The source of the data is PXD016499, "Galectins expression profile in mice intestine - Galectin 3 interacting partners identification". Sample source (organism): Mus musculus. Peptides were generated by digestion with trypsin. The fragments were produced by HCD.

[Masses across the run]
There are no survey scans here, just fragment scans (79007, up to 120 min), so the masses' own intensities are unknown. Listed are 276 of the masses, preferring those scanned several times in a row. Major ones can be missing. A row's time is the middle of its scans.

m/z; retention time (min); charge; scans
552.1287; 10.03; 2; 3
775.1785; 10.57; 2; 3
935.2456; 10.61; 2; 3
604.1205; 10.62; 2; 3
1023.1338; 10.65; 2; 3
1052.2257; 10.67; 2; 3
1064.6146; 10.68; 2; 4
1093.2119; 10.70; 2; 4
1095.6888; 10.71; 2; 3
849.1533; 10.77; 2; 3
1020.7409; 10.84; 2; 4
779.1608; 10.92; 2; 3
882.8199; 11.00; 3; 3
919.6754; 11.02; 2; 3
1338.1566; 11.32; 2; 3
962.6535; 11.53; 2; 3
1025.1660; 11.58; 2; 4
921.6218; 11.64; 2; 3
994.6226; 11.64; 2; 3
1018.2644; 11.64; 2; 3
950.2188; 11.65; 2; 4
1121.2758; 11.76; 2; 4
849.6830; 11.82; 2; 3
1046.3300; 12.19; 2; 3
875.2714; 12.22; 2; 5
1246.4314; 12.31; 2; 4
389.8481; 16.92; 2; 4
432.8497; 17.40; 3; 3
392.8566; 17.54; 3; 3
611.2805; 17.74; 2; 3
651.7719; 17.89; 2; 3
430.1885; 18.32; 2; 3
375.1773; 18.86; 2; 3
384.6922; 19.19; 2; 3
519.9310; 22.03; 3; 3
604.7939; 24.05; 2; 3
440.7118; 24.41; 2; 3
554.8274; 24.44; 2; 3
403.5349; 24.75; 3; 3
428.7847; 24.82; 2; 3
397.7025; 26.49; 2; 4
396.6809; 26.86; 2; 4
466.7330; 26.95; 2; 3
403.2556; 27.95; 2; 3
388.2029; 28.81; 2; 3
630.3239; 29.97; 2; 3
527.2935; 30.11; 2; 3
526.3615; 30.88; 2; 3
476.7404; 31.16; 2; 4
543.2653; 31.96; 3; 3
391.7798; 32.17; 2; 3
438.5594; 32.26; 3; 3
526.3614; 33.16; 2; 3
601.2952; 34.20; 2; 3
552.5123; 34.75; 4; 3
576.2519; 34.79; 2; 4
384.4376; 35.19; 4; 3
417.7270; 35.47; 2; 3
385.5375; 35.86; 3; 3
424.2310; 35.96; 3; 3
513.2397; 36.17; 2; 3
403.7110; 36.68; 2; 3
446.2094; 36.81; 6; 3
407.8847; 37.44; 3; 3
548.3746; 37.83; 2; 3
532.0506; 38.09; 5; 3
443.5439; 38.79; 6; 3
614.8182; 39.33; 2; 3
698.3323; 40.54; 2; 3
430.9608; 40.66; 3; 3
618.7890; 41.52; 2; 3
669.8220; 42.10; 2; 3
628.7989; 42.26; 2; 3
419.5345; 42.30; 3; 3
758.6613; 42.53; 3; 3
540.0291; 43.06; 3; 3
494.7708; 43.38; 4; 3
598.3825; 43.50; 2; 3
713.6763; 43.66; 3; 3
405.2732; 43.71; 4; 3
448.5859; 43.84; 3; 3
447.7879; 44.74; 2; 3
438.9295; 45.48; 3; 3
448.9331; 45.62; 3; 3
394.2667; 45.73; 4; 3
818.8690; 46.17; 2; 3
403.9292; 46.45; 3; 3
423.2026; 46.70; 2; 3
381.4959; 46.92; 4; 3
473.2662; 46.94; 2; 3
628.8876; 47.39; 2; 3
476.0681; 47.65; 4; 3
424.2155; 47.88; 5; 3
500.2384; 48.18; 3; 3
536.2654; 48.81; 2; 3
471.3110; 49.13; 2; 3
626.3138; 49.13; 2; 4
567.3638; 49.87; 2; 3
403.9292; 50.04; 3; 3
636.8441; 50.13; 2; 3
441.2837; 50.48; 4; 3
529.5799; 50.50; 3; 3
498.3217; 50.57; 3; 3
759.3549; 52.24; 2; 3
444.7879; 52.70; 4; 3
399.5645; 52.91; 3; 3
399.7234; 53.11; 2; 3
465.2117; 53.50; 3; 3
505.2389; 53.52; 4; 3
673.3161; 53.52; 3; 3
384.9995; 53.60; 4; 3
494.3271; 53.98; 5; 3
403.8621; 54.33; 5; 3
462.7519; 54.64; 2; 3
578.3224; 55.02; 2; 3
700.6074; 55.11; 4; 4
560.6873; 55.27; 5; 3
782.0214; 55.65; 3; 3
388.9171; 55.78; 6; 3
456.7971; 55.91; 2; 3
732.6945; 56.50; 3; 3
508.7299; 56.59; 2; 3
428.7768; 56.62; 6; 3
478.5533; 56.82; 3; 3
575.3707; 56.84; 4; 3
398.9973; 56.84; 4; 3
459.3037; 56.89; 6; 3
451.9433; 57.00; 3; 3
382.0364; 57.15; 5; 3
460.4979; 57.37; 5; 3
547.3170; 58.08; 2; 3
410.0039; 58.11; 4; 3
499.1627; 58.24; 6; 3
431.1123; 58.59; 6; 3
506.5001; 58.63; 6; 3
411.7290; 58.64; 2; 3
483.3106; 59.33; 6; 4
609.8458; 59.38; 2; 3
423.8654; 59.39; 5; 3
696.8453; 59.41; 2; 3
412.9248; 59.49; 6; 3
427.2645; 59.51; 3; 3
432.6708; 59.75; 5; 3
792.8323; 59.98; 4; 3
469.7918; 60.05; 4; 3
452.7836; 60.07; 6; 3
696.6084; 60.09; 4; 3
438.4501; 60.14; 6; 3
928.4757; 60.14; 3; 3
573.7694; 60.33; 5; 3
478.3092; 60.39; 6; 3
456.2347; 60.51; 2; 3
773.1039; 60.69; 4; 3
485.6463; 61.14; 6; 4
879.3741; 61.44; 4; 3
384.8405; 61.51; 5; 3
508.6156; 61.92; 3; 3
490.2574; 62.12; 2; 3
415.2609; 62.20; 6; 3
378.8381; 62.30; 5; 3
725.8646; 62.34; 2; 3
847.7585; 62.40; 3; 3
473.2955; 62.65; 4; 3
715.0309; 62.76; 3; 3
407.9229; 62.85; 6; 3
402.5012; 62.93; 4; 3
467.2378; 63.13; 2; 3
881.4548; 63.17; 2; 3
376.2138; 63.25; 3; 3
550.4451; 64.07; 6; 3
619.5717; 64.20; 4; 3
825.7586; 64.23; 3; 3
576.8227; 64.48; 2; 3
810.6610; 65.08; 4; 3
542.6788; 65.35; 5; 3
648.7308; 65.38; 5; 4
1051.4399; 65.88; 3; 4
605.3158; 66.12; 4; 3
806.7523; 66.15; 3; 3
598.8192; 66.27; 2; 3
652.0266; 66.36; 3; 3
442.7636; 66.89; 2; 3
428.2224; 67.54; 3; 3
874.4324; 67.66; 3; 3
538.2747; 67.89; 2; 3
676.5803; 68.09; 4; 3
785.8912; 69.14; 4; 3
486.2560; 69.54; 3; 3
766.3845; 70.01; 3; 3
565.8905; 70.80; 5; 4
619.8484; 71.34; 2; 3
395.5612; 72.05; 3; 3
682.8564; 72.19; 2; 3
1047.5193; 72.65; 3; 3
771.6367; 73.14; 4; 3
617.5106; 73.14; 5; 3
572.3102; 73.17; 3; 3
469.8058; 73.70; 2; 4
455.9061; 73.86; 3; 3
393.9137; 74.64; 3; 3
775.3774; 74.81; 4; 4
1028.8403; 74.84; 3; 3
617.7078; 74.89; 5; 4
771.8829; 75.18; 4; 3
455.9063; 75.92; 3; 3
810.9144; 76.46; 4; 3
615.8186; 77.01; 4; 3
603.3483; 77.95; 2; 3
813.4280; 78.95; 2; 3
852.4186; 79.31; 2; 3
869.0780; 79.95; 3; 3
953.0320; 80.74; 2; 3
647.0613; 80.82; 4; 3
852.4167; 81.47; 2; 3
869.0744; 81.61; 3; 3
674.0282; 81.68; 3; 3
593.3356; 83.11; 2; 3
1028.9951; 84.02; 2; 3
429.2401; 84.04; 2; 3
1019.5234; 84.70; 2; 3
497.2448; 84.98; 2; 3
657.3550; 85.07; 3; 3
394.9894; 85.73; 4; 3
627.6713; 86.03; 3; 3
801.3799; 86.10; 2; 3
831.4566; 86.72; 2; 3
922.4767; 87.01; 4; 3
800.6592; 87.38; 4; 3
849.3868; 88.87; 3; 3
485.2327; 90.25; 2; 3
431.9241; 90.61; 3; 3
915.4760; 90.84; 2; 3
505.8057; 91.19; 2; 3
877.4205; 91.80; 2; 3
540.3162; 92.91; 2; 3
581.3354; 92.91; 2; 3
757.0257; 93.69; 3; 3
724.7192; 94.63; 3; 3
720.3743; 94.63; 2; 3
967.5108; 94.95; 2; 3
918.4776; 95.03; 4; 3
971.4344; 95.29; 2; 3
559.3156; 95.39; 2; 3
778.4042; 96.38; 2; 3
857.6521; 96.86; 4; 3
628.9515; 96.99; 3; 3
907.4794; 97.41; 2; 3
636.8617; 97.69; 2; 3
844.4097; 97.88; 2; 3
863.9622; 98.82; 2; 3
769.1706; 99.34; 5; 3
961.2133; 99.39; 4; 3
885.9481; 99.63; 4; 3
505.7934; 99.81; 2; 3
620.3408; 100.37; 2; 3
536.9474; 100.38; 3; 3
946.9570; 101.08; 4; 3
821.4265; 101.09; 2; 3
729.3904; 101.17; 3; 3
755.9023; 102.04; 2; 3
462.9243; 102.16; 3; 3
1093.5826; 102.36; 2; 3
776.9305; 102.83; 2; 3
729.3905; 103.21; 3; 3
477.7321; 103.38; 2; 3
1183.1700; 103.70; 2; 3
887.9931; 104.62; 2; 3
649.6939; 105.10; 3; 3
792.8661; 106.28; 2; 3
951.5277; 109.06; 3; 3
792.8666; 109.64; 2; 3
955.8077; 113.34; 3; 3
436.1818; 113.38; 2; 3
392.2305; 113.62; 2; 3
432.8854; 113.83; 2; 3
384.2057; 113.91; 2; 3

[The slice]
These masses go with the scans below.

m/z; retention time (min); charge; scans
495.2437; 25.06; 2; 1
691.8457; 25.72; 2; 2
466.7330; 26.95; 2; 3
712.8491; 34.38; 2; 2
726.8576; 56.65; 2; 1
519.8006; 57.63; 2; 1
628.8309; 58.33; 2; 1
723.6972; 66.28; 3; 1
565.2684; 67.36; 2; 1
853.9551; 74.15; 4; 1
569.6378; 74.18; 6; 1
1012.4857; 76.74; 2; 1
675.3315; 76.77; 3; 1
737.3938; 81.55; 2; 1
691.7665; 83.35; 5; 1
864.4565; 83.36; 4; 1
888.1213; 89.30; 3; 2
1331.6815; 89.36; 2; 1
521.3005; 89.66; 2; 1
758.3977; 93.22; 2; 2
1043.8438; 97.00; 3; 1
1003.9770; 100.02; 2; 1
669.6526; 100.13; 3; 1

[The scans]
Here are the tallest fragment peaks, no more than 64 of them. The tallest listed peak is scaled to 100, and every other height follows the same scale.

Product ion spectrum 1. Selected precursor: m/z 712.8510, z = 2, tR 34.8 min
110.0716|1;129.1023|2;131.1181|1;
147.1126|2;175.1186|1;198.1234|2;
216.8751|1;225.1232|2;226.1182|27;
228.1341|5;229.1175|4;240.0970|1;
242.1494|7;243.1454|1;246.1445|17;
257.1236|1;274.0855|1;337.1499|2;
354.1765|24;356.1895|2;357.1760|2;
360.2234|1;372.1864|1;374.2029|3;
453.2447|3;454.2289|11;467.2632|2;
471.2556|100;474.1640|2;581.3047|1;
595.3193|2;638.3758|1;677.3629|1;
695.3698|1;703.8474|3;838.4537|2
Matched peaks: 110.0716 immonium H, 129.1023 y1-H2O, 147.1126 y1, 274.0855 b2, 360.2234 y3, 474.1640 b4, 703.8474 parent-H2O^2+, 838.4537 y7
Proposed peptide: (ac)-AC(cam)AELHQNVNVK
P(correct): 40%
Also possible: something else (prob. 60%)

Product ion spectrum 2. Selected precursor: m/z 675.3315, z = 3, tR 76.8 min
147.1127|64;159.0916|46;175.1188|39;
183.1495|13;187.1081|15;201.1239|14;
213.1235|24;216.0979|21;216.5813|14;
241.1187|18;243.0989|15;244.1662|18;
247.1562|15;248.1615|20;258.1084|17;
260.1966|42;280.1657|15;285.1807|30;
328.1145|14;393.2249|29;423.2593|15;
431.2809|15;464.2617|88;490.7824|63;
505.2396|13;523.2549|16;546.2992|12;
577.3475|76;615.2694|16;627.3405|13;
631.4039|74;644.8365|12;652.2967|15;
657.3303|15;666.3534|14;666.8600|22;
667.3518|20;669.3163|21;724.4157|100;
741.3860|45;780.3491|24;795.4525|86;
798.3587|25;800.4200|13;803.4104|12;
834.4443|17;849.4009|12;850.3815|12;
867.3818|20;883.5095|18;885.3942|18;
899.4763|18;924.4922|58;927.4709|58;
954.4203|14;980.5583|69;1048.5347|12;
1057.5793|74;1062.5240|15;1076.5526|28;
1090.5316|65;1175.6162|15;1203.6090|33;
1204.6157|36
Matched peaks: 175.1188 y1, 393.2249 y3, 464.2617 y4, 523.2549 b5-NH3, 577.3475 y5, 652.2967 b6-NH3, 669.3163 b6, 724.4157 y6, 780.3491 b7-H2O, 795.4525 y7, 798.3587 b7, 867.3818 b8-H2O, 885.3942 b8, 924.4922 y8, 954.4203 b9-H2O
Proposed peptide: QPVSQEESSQEAFIAFAR
P(correct): 99%

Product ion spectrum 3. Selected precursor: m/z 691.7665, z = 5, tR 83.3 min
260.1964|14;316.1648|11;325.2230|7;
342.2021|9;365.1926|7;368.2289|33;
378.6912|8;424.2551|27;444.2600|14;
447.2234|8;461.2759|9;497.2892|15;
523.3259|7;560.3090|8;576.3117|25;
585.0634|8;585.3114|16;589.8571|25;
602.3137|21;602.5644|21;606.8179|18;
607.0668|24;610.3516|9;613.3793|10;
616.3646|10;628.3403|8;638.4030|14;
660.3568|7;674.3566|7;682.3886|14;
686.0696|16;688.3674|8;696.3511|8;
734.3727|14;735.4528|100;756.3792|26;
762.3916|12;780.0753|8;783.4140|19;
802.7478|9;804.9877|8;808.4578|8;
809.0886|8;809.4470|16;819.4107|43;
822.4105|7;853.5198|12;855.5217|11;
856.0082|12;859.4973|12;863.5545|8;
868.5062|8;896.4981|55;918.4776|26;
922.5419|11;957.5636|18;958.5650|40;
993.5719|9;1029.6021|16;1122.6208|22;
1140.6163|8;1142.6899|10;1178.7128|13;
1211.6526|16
Matched peaks: none
Proposed peptide: no reliable match

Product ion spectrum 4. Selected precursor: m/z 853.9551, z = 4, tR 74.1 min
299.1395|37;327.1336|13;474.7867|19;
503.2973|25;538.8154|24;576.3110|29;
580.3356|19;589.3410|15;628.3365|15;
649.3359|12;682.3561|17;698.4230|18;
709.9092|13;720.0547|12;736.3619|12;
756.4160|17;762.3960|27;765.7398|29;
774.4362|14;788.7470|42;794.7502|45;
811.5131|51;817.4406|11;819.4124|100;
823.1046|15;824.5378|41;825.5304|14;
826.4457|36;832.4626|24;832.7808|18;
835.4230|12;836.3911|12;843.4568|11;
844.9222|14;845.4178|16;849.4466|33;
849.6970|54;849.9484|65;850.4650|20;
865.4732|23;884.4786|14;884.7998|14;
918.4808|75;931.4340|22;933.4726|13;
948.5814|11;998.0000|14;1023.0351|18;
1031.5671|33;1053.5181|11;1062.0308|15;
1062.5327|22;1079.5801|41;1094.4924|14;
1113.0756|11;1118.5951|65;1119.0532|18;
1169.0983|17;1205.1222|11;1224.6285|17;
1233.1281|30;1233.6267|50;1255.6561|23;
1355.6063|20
Matched peaks: 474.7867 b8^2+, 503.2973 b9^2+, 538.8154 b10^2+, 576.3110 y6, 580.3356 b11-H2O^2+, 589.3410 b11^2+, 628.3365 y12^2+, 649.3359 b17^3+, 682.3561 b18^3+, 698.4230 b6, 709.9092 b13^2+, 720.0547 b19^3+, 762.3960 y7, 765.7398 b20^3+, 774.4362 b14^2+, 794.7502 b21^3+, 811.5131 b7, 819.4124 y8, 849.4466 parent-H2O^4+, 849.6970 parent-NH3^4+, 849.9484 parent-NH3^4+ iso1, 865.4732 b23^3+, 884.4786 b24^3+, 918.4808 y9, 933.4726 y17^2+, 998.0000 y18^2+, 1023.0351 b18^2+, 1031.5671 y10, 1053.5181 y19-NH3^2+, 1062.0308 y19^2+, 1062.5327 y19^2+ iso1, 1079.5801 b19^2+, 1118.5951 y11, 1169.0983 y21^2+, 1233.1281 y23^2+, 1233.6267 y23^2+ iso1, 1255.6561 y12
Proposed peptide: LRESIVLHGATLQEHTC(cam)VLHSIVGWGSTVGR
P(correct): 99%

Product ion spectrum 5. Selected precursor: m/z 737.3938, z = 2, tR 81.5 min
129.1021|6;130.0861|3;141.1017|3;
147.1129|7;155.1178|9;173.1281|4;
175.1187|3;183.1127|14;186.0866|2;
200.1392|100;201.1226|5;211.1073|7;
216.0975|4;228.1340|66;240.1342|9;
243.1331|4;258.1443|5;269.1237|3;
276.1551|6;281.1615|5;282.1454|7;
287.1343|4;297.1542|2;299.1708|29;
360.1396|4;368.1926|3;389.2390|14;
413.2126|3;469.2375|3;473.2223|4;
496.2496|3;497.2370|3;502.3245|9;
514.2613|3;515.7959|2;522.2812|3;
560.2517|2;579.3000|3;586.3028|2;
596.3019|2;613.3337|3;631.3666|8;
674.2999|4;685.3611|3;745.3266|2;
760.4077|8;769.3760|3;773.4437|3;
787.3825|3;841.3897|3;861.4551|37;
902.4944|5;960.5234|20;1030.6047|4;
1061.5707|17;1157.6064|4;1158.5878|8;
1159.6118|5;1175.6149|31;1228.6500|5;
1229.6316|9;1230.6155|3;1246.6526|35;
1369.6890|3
Matched peaks: 129.1021 y1-H2O, 130.0861 y1-NH3, 147.1129 y1, 173.1281 internal TV-CO, 183.1127 internal TV-H2O, 186.0866 internal AN, 200.1392 a2, 201.1226 internal TV, 211.1073 b2-NH3, 216.0975 internal NT, 228.1340 b2, 243.1331 internal EI, 258.1443 y2-H2O, 269.1237 internal ANT-H2O, 276.1551 y2, 281.1615 b3-H2O, 282.1454 b3-NH3, 287.1343 internal ANT, 299.1708 b3, 360.1396 internal TEE, 389.2390 y3, 413.2126 b4, 473.2223 internal TEEI, 496.2496 b5-H2O, 497.2370 b5-NH3, 502.3245 y4, 514.2613 b5, 522.2812 y9-H2O^2+, 579.3000 y10-H2O^2+, 596.3019 b6-NH3, 613.3337 b6, 631.3666 y5, 760.4077 y6, 861.4551 y7, 960.5234 y8, 1061.5707 y9, 1157.6064 y10-H2O, 1158.5878 y10-NH3, 1175.6149 y10, 1228.6500 y11-H2O, 1229.6316 y11-NH3, 1246.6526 y11
Proposed peptide: NLANTVTEEILEK
P(correct): 99%

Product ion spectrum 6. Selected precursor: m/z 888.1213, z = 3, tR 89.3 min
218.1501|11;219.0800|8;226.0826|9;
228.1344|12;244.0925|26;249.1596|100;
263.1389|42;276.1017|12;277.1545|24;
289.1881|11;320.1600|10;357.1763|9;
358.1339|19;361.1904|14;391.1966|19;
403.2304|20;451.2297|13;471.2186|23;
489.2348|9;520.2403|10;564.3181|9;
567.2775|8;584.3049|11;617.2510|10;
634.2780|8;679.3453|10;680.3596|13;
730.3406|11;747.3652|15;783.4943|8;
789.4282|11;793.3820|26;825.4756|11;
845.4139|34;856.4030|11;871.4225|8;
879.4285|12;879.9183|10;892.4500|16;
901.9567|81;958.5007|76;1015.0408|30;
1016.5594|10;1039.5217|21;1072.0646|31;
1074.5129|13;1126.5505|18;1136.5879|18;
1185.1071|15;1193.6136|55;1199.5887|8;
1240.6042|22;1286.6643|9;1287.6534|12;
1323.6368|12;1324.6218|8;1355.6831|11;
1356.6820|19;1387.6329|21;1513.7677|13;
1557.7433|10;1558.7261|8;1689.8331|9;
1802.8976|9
Matched peaks: 218.1501 y2, 226.0826 internal NE-H2O, 228.1344 internal IN, 244.0925 internal NE, 249.1596 a2, 277.1545 b2, 289.1881 y3, 357.1763 internal INE, 358.1339 internal NEN, 391.1966 b3, 403.2304 y4, 471.2186 internal INEN, 520.2403 b4, 617.2510 b5-NH3, 634.2780 b5, 680.3596 y12^2+, 730.3406 b6-NH3, 747.3652 b6, 789.4282 y7, 845.4139 y15^2+, 901.9567 y16^2+, 958.5007 y17^2+, 1015.0408 y18^2+, 1072.0646 y19^2+, 1136.5879 y20^2+, 1193.6136 y21^2+, 1689.8331 y15, 1802.8976 y16
Proposed peptide: YINENLIINTDELGRDC(cam)LINAAK
P(correct): 99%

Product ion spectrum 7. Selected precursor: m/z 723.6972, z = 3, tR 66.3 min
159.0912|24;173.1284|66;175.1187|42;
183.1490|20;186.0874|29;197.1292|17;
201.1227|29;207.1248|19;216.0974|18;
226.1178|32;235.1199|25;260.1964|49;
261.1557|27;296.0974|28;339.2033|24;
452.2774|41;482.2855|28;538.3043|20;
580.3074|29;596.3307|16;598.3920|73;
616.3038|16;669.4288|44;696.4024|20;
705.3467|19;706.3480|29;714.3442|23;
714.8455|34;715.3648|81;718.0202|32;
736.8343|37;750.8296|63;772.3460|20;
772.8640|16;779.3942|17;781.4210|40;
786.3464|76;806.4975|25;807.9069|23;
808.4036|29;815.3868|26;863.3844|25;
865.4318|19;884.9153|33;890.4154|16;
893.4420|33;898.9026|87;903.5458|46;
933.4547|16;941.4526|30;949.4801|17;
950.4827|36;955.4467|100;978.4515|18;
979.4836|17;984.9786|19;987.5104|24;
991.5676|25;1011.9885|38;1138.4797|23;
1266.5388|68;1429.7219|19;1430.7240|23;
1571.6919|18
Matched peaks: 173.1284 a2, 201.1227 b2, 207.1248 internal PH-CO, 226.1178 internal QP, 235.1199 internal PH, 260.1964 y2, 339.2033 internal PGAL, 452.2774 y9^2+, 598.3920 y6, 669.4288 y7, 718.0202 parent-NH3^3+, 750.8296 b12^2+, 786.3464 b13^2+, 815.3868 b7, 863.3844 b15^2+, 898.9026 b16^2+, 903.5458 y9, 955.4467 b17^2+, 978.4515 b8, 984.9786 y17^2+, 1011.9885 b18^2+, 1138.4797 b9, 1266.5388 b10, 1571.6919 b13
Proposed peptide: SLDDLRDYC(cam)QPHAPGALLK
P(correct): 99%

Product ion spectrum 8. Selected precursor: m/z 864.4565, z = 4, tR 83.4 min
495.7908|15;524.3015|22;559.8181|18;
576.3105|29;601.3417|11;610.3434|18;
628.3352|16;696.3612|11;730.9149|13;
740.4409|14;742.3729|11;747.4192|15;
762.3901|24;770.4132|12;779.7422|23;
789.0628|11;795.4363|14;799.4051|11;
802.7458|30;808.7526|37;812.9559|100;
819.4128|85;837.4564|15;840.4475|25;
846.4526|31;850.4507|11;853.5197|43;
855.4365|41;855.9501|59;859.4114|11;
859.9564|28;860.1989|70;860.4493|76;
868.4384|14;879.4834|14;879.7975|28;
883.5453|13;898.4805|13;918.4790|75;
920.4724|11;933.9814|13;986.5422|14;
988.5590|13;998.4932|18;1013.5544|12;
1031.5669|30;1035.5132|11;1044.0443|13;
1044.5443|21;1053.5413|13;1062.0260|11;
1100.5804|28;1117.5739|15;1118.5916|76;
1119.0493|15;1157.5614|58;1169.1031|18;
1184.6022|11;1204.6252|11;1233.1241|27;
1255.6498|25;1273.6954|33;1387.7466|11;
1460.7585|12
Matched peaks: none
Proposed peptide: no reliable match

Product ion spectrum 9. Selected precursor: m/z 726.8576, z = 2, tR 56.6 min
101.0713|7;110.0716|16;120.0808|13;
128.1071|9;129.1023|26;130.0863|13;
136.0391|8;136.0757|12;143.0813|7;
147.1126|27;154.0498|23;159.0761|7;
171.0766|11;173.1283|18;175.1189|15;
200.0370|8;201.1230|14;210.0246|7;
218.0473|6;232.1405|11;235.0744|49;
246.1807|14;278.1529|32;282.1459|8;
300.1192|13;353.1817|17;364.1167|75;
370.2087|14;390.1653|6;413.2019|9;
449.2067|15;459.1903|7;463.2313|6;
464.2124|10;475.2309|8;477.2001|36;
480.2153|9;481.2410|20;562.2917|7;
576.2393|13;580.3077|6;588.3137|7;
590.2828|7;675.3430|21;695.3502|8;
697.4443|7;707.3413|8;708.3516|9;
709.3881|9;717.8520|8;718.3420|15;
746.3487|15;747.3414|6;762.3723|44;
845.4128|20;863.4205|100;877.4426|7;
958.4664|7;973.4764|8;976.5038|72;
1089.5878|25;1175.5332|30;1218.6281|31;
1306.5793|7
Matched peaks: 171.0766 b2-CH4SO, 173.1283 internal SL-CO, 175.1189 y1, 201.1230 internal SL, 232.1405 y2, 235.0744 b2, 300.1192 b3-CH4SO, 364.1167 b3, 413.2019 b4-CH4SO, 449.2067 a4, 459.1903 b4-H2O, 477.2001 b4, 562.2917 a5, 588.3137 y5, 590.2828 b5, 675.3430 y6, 717.8520 parent-H2O^2+, 718.3420 parent-NH3^2+, 762.3723 y7, 845.4128 y8-H2O, 863.4205 y8, 976.5038 y9, 1089.5878 y10, 1218.6281 y11
Proposed peptide: SM(ox)ELLTSSLNEGR
P(correct): 90%

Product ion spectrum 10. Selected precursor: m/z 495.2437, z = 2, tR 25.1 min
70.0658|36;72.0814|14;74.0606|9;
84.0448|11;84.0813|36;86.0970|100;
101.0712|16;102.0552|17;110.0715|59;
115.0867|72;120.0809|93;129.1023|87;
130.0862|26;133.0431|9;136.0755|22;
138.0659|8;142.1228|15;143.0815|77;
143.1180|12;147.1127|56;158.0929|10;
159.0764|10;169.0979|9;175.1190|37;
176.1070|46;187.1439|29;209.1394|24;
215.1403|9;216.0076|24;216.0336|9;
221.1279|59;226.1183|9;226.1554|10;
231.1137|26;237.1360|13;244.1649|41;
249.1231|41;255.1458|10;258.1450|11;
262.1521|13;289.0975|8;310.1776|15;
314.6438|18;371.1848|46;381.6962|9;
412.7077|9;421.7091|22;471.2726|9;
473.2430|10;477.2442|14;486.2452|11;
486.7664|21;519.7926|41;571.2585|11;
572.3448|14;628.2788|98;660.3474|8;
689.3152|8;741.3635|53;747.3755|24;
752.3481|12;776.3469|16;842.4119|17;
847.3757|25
Matched peaks: 74.0606 immonium T, 86.0970 immonium L/I, 110.0715 immonium H, 120.0809 immonium F, 158.0929 y1-NH3, 175.1190 y1, 187.1439 internal TI-CO, 215.1403 internal TI, 221.1279 a2, 231.1137 b2-H2O, 249.1231 b2, 262.1521 y2, 314.6438 y5^2+, 371.1848 y6^2+, 412.7077 y7-H2O^2+, 421.7091 y7^2+, 571.2585 y4, 628.2788 y5, 741.3635 y6, 842.4119 y7
Proposed peptide: FTIGDH(cam)SR
P(correct): 40%
Also possible: FTIGD(cam)HSR (prob. 30%); something else (prob. 30%)
The doubt is over which residue is modified.

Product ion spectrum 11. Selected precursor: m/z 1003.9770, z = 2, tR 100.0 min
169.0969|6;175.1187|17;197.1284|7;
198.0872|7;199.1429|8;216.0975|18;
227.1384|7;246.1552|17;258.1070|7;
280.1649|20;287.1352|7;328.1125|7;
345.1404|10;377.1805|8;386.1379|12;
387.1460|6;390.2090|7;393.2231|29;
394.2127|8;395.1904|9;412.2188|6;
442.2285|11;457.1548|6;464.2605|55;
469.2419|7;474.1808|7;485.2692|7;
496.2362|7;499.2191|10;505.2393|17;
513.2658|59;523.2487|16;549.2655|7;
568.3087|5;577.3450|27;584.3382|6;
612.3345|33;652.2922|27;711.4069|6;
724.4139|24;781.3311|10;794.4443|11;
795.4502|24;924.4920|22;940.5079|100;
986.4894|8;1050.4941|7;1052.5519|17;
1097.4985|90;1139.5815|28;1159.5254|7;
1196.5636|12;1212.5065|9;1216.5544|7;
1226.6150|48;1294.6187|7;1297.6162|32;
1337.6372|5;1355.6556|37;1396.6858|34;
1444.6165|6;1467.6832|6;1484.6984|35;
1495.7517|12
Relative to scan 2, this peptide measures about 17.03 Da lighter. Recurring here: that scan's y1, y3, y4, y5, y6, y7 and y8. Shifted by that mass: scan 2's b6 to 652.2922, b7 to 781.3311.
Matched peaks: 175.1187 y1, 197.1284 internal PV, 198.0872 internal SQ-H2O, 216.0975 internal SQ, 246.1552 y2, 258.1070 internal QE, 280.1649 a3, 345.1404 internal SQE, 377.1805 b4-H2O, 393.2231 y3, 395.1904 b4, 412.2188 internal PVSQ, 464.2605 y4, 474.1808 internal SQEE, 505.2393 b5-H2O, 523.2487 b5, 577.3450 y5, 652.2922 b6, 724.4139 y6, 781.3311 b7, 795.4502 y7, 924.4920 y8, 1052.5519 y9, 1139.5815 y10, 1212.5065 b11, 1226.6150 y11, 1337.6372 y12-H2O, 1355.6556 y12, 1467.6832 y13-NH3, 1484.6984 y13
Proposed peptide: (pyro)-QPVSQEESSQEAFIAFAR
P(correct): 99%

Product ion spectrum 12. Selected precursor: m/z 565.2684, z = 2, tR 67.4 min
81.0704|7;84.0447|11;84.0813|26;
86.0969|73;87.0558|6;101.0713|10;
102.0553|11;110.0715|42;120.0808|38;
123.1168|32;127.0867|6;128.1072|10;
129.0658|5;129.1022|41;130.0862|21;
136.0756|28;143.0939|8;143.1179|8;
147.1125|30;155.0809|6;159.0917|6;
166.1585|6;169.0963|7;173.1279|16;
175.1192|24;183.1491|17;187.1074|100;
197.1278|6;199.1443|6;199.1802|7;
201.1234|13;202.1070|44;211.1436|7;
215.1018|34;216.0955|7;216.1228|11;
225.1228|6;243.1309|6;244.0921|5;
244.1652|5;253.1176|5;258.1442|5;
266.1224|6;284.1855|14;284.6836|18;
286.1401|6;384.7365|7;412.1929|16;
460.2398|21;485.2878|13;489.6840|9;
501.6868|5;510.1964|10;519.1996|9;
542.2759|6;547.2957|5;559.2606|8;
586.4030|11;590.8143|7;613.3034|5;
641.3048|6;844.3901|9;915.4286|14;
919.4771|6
Matched peaks: 84.0447 immonium Q-NH3, 86.0969 immonium L/I, 101.0713 immonium Q, 110.0715 immonium H, 120.0808 immonium F, 129.0658 y1-H2O, 187.1074 a2, 215.1018 b2, 244.0921 internal AGD, 258.1442 a3, 286.1401 b3, 412.1929 y3, 559.2606 y4, 844.3901 y7, 915.4286 y8
Proposed peptide: DVAGDIFHQQ
P(correct): 35%
Also possible: something else (prob. 65%)

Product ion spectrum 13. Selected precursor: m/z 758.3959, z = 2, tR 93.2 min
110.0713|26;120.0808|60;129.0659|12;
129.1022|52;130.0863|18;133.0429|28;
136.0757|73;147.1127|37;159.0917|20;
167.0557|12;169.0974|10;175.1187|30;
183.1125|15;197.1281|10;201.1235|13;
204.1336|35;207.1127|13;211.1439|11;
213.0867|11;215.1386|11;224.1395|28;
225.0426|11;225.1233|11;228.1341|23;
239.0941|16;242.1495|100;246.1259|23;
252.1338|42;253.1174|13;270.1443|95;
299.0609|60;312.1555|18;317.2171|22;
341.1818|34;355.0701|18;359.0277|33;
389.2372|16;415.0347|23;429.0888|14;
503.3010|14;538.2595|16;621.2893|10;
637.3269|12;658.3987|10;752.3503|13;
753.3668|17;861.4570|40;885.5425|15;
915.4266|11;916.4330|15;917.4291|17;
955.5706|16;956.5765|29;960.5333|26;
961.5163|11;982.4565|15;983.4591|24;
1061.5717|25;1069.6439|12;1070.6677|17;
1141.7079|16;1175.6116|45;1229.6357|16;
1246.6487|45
Matched peaks: 129.0659 a1, 129.1022 y1-H2O, 130.0863 y1-NH3, 147.1127 y1, 242.1495 a2, 252.1338 b2-H2O, 253.1174 b2-NH3, 270.1443 b2, 341.1818 b3, 389.2372 y3, 538.2595 b5-H2O, 637.3269 b6-H2O, 861.4570 y7, 960.5333 y8, 1061.5717 y9, 1175.6116 y10, 1229.6357 y11-NH3, 1246.6487 y11
Proposed peptide: (ac)-NLANTVTEEILEK
P(correct): 35%
Also possible: something else (prob. 65%)

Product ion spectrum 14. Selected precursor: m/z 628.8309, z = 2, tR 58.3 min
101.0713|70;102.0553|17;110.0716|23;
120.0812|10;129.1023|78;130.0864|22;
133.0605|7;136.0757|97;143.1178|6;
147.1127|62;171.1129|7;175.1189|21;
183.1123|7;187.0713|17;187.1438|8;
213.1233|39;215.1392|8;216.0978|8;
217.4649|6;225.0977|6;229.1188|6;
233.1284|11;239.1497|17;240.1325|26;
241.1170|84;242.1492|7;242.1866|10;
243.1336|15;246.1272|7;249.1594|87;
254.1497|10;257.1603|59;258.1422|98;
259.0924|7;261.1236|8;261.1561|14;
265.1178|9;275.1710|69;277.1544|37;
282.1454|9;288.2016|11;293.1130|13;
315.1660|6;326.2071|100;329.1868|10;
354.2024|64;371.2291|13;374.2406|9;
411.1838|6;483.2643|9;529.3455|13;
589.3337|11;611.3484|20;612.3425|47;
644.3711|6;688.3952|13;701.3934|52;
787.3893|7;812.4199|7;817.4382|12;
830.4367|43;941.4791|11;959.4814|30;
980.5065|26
Matched peaks: 101.0713 immonium Q, 102.0553 immonium E, 133.0605 y1, 136.0757 immonium Y, 249.1594 a2, 261.1561 y2, 277.1544 b2, 374.2406 y3, 589.3337 y5, 688.3952 y6, 817.4382 y7, 980.5065 y8
Proposed peptide: YLYEVSQLKN
P(correct): 90%

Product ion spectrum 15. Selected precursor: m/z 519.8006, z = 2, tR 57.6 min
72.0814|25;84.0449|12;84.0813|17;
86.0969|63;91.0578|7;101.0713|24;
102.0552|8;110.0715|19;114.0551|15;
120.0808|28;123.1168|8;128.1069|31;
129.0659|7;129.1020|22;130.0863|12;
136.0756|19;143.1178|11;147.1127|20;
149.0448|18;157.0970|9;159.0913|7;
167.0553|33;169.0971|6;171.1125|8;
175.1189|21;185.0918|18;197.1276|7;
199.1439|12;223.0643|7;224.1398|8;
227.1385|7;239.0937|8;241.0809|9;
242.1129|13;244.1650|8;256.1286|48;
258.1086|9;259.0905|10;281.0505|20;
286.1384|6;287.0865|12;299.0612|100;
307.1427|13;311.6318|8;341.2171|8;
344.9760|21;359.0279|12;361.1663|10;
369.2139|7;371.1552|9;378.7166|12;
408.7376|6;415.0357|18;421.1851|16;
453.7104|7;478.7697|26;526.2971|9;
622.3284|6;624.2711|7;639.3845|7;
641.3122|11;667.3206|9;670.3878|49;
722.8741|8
Matched peaks: 86.0969 immonium L/I, 157.0970 a2, 175.1189 y1, 185.0918 b2, 256.1286 b3, 341.2171 a4, 369.2139 b4, 670.3878 y6
Proposed peptide: SPALPTPLSR
P(correct): 90%

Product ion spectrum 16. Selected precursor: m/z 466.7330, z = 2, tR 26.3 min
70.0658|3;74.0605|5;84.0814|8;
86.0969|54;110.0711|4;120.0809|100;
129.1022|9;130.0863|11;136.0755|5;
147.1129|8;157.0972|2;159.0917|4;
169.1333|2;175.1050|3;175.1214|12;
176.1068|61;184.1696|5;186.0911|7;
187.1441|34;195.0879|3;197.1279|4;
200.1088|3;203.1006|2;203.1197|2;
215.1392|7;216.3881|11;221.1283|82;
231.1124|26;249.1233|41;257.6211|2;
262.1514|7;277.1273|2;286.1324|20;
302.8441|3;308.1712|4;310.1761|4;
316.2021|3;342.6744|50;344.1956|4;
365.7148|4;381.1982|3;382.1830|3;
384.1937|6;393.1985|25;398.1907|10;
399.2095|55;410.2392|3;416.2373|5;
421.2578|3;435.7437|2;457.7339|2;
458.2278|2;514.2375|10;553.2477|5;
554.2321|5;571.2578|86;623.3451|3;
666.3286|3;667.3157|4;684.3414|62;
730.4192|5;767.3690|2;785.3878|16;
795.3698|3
Matched peaks: 74.0605 immonium T, 86.0969 immonium L/I, 110.0711 immonium H, 120.0809 immonium F, 175.1214 y1, 187.1441 internal TI-CO, 197.1279 internal TI-H2O, 215.1392 internal TI, 221.1283 a2, 231.1124 b2-H2O, 249.1233 b2, 257.6211 y4^2+, 262.1514 y2, 277.1273 y5-H2O^2+, 286.1324 y5^2+, 342.6744 y6^2+, 344.1956 b3-H2O, 381.1982 y3-H2O, 382.1830 y3-NH3, 384.1937 y7-H2O^2+, 393.1985 y7^2+, 399.2095 y3, 514.2375 y4, 553.2477 y5-H2O, 554.2321 y5-NH3, 571.2578 y5, 666.3286 y6-H2O, 667.3157 y6-NH3, 684.3414 y6, 785.3878 y7
Proposed peptide: FTIGDHSR
P(correct): 99%

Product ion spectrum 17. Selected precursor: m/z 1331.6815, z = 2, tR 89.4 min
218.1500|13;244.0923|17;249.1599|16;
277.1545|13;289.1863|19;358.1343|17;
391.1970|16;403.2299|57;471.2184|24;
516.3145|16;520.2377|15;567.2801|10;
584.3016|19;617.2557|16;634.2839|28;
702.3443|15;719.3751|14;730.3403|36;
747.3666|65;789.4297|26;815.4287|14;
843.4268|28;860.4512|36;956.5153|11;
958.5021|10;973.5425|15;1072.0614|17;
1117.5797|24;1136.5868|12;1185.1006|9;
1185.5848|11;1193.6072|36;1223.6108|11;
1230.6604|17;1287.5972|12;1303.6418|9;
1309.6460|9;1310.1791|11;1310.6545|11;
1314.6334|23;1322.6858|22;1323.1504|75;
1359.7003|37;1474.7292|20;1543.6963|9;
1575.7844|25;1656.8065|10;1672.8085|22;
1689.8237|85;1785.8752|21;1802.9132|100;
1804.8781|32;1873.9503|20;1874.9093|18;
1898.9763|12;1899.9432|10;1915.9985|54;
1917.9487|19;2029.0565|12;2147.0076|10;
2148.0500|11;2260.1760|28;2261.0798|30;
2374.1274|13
Same neutral mass as scan 6, at another charge and at about the same time. Shared peaks include that scan's y4, y7, y15, y16, y17^2+, y19^2+, y20^2+ and y21^2+.
Matched peaks: 218.1500 y2, 244.0923 internal NE, 249.1599 a2, 277.1545 b2, 289.1863 y3, 358.1343 internal NEN, 391.1970 b3, 403.2299 y4, 471.2184 internal INEN, 516.3145 y5, 520.2377 b4, 617.2557 b5-NH3, 634.2839 b5, 719.3751 a6, 730.3403 b6-NH3, 747.3666 b6, 789.4297 y7, 843.4268 b7-NH3, 860.4512 b7, 956.5153 b8-NH3, 958.5021 y17^2+, 973.5425 b8, 1072.0614 y19^2+, 1117.5797 y10, 1136.5868 y20^2+, 1185.1006 y21-NH3^2+, 1193.6072 y21^2+, 1230.6604 y11, 1303.6418 b11, 1322.6858 parent-H2O^2+, 1323.1504 parent-NH3^2+, 1359.7003 y12, 1474.7292 y13, 1575.7844 y14, 1672.8085 y15-NH3, 1689.8237 y15, 1785.8752 y16-NH3, 1802.9132 y16, 1898.9763 y17-NH3, 1915.9985 y17, 2029.0565 y18
Proposed peptide: YINENLIINTDELGRDC(cam)LINAAK
P(correct): 99%

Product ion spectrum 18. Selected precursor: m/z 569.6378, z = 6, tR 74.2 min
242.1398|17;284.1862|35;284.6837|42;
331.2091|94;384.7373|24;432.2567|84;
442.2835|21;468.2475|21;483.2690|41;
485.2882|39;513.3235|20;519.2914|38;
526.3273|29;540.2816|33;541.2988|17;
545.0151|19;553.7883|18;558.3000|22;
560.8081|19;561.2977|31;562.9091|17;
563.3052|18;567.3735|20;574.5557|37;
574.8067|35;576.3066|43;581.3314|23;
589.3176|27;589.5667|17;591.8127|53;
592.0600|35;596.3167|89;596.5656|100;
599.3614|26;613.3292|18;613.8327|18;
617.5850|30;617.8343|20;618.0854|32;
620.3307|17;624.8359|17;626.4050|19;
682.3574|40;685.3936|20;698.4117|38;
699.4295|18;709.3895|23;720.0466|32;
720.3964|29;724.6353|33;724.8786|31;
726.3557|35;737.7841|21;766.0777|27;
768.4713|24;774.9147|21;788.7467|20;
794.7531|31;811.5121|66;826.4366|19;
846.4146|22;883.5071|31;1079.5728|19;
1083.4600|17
The same neutral mass as scan 4, at another charge and at about the same time. Recurring here: scan 4's b6, b7, b18^3+, b19^2+, b19^3+, b21^3+ and y6.
Matched peaks: 331.2091 y3, 432.2567 y4, 468.2475 b4-H2O, 519.2914 y5, 558.3000 y6-H2O, 576.3066 y6, 581.3314 b5-H2O, 599.3614 b5, 682.3574 b18^3+, 698.4117 b6, 720.0466 b19^3+, 794.7531 b21^3+, 811.5121 b7, 1079.5728 b19^2+
Proposed peptide: LRESIVLHGATLQEHTC(cam)VLHSIVGWGSTVGR
P(correct): 90%

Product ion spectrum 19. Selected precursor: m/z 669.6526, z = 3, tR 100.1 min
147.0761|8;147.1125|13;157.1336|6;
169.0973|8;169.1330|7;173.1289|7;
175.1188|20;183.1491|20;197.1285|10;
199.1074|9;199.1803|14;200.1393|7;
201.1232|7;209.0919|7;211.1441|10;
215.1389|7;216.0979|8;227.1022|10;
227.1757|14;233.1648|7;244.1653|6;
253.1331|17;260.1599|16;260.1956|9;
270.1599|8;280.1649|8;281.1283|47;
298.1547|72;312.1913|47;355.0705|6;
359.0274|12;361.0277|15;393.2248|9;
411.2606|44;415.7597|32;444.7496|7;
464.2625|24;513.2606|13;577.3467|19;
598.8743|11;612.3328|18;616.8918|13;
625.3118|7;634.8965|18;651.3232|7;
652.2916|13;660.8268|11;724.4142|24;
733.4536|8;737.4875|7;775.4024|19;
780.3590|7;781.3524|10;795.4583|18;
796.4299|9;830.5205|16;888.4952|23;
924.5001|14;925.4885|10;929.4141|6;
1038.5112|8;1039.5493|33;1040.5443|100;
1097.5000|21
Same neutral mass as scan 11, in a different charge state and at about the same time. Shared peaks include that scan's b6, y1, y3, y4, y5, y6, y7 and y8.
Matched peaks: 175.1188 y1, 209.0919 b2, 280.1649 a3, 393.2248 y3, 464.2625 y4, 577.3467 y5, 652.2916 b6, 724.4142 y6, 795.4583 y7, 924.5001 y8
Proposed peptide: (pyro)-QPVSQEESSQEAFIAFAR
P(correct): 90%

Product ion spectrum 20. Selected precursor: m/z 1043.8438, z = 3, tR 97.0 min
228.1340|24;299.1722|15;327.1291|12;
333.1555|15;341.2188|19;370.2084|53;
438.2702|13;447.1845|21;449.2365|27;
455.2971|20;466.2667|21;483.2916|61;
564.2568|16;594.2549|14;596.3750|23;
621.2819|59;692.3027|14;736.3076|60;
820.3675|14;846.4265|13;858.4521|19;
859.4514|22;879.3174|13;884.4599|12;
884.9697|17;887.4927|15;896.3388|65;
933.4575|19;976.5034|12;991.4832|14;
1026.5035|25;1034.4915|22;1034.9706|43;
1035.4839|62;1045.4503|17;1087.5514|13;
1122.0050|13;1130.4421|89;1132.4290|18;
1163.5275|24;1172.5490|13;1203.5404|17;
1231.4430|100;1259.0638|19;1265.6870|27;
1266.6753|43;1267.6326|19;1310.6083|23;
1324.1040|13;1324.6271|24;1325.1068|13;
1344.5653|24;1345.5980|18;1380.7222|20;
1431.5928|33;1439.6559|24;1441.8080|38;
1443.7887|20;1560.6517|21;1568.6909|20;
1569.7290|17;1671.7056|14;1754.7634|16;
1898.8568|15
Matched peaks: 228.1340 internal IN, 299.1722 internal AIN, 341.2188 internal INL, 370.2084 b4, 449.2365 y4, 455.2971 a5, 466.2667 b5-NH3, 483.2916 b5, 564.2568 y5, 596.3750 b6, 621.2819 y6, 736.3076 y7, 879.3174 y8-NH3, 884.4599 b16-H2O^2+, 884.9697 b16-NH3^2+, 887.4927 b8, 896.3388 y8, 1122.0050 y20^2+, 1130.4421 y10, 1203.5404 y21^2+, 1259.0638 y22-NH3^2+, 1324.1040 y23^2+, 1344.5653 y12, 1431.5928 y13, 1439.6559 b26-H2O^2+, 1441.8080 b13, 1560.6517 y14, 1671.7056 y15-NH3, 1898.8568 y17
Proposed peptide: AAINLIQYTKDPIQESLTSFC(cam)N(deam)GDTNSK
P(correct): 99%

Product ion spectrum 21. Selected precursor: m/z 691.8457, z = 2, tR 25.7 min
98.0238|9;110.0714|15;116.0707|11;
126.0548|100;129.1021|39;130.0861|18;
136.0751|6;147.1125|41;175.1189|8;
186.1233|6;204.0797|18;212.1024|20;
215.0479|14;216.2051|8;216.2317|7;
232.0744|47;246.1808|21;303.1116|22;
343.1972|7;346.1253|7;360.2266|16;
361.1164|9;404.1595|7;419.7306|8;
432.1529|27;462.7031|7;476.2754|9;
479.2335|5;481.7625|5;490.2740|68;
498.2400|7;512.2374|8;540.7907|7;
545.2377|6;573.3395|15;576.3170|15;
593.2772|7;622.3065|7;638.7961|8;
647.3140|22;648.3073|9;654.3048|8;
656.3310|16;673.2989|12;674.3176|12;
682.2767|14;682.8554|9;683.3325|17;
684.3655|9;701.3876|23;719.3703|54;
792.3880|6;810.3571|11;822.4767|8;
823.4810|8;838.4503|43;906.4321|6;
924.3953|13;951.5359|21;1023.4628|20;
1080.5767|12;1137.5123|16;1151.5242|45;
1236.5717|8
Matched peaks: 110.0714 immonium H, 129.1021 y1-H2O, 130.0861 y1-NH3, 147.1125 y1, 204.0797 a2, 232.0744 b2, 246.1808 y2, 303.1116 b3, 343.1972 y3-NH3, 360.2266 y3, 361.1164 internal C(cam)AE, 404.1595 a4, 419.7306 y7^2+, 432.1529 b4, 462.7031 b8^2+, 476.2754 y8^2+, 479.2335 internal HQNV, 512.2374 b9^2+, 540.7907 y9^2+, 545.2377 b5, 573.3395 y5, 576.3170 y10^2+, 647.3140 y11-H2O^2+, 656.3310 y11^2+, 683.3325 parent-NH3^2+, 684.3655 y6-NH3, 701.3876 y6, 810.3571 b7, 838.4503 y7, 924.3953 b8, 951.5359 y8, 1023.4628 b9, 1080.5767 y9, 1137.5123 b10, 1236.5717 b11
Proposed peptide: AC(cam)AELHQNVNVK
P(correct): 99%

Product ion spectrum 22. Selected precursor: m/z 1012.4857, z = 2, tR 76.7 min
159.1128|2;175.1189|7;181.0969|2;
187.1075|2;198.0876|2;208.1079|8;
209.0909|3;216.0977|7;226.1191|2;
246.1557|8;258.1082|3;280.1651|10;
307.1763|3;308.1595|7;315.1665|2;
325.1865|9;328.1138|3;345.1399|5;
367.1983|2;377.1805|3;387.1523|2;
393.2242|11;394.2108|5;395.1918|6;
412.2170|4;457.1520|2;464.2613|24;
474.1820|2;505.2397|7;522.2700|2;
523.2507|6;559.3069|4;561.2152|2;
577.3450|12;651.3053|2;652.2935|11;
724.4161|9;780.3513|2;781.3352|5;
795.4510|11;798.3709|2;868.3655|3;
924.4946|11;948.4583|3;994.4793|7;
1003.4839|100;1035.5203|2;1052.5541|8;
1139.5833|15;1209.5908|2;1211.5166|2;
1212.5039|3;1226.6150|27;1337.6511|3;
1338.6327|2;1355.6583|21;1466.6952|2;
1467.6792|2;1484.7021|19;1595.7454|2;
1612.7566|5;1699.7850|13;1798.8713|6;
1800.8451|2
Same neutral mass as scan 2, in a different charge state and at about the same time. Recurring here: that scan's y1, y3, y4, y5, y6, y7 and y8.
Matched peaks: 159.1128 internal VS-CO, 175.1189 y1, 187.1075 internal VS, 198.0876 internal SQ-H2O, 208.1079 b2-H2O, 209.0909 b2-NH3, 216.0977 internal SQ, 226.1191 b2, 246.1557 y2, 258.1082 internal QE, 307.1763 b3-H2O, 308.1595 b3-NH3, 315.1665 internal VSQ, 325.1865 b3, 345.1399 internal SQE, 387.1523 internal QEE, 393.2242 y3, 394.2108 b4-H2O, 395.1918 b4-NH3, 412.2170 b4, 464.2613 y4, 474.1820 internal SQEE, 522.2700 b5-H2O, 523.2507 b5-NH3, 577.3450 y5, 651.3053 b6-H2O, 652.2935 b6-NH3, 724.4161 y6, 780.3513 b7-H2O, 781.3352 b7-NH3, 795.4510 y7, 868.3655 b8-NH3, 924.4946 y8, 948.4583 y17^2+, 1003.4839 parent-H2O^2+, 1035.5203 y9-NH3, 1052.5541 y9, 1139.5833 y10, 1209.5908 y11-NH3, 1211.5166 b11-H2O, 1212.5039 b11-NH3, 1226.6150 y11, 1337.6511 y12-H2O, 1338.6327 y12-NH3, 1355.6583 y12, 1466.6952 y13-H2O, 1467.6792 y13-NH3, 1484.7021 y13, 1595.7454 y14-NH3, 1612.7566 y14, 1699.7850 y15, 1798.8713 y16
Proposed peptide: QPVSQEESSQEAFIAFAR
P(correct): 99%

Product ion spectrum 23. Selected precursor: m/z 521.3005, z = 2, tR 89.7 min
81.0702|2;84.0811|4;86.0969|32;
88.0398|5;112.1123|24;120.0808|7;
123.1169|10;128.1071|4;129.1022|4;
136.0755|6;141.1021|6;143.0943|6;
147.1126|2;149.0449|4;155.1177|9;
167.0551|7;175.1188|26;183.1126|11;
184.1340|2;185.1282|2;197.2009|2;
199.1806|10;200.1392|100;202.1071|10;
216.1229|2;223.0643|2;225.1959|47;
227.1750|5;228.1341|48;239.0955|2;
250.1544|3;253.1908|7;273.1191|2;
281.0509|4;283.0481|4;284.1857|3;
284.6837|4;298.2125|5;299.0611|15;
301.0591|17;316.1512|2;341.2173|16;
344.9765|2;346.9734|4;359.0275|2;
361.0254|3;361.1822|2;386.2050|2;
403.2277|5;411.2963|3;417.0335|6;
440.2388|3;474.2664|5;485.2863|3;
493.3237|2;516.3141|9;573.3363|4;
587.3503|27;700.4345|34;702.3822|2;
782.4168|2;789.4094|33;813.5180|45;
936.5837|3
Matched peaks: 86.0969 immonium L/I, 112.1123 a1, 175.1188 y1, 225.1959 a2, 253.1908 b2, 316.1512 internal SEV, 361.1822 y3, 386.2050 y7-H2O^2+, 474.2664 y4, 573.3363 y5, 702.3822 y6, 789.4094 y7
Proposed peptide: (+26)-LISEVIGER
P(correct): 85%
Also possible: something else (prob. 15%)

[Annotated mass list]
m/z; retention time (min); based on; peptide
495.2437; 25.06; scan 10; FTIGDH(cam)SR (only a guess)
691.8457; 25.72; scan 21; AC(cam)AELHQNVNVK
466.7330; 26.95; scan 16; FTIGDHSR
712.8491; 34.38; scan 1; (ac)-AC(cam)AELHQNVNVK (only a guess)
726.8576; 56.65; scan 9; SM(ox)ELLTSSLNEGR
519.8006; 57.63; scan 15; SPALPTPLSR
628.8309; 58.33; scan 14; YLYEVSQLKN
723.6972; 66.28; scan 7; SLDDLRDYC(cam)QPHAPGALLK
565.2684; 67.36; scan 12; DVAGDIFHQQ (only a guess)
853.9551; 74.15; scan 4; LRESIVLHGATLQEHTC(cam)VLHSIVGWGSTVGR
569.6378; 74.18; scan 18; LRESIVLHGATLQEHTC(cam)VLHSIVGWGSTVGR
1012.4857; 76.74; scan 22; QPVSQEESSQEAFIAFAR
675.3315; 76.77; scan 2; QPVSQEESSQEAFIAFAR
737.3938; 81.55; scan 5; NLANTVTEEILEK
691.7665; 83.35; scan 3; not assigned
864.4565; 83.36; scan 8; not assigned
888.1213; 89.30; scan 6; YINENLIINTDELGRDC(cam)LINAAK
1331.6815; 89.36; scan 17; YINENLIINTDELGRDC(cam)LINAAK
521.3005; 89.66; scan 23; (+26)-LISEVIGER
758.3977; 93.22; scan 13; (ac)-NLANTVTEEILEK (only a guess)
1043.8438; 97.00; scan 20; AAINLIQYTKDPIQESLTSFC(cam)N(deam)GDTNSK
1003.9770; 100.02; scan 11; (pyro)-QPVSQEESSQEAFIAFAR
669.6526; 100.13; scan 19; (pyro)-QPVSQEESSQEAFIAFAR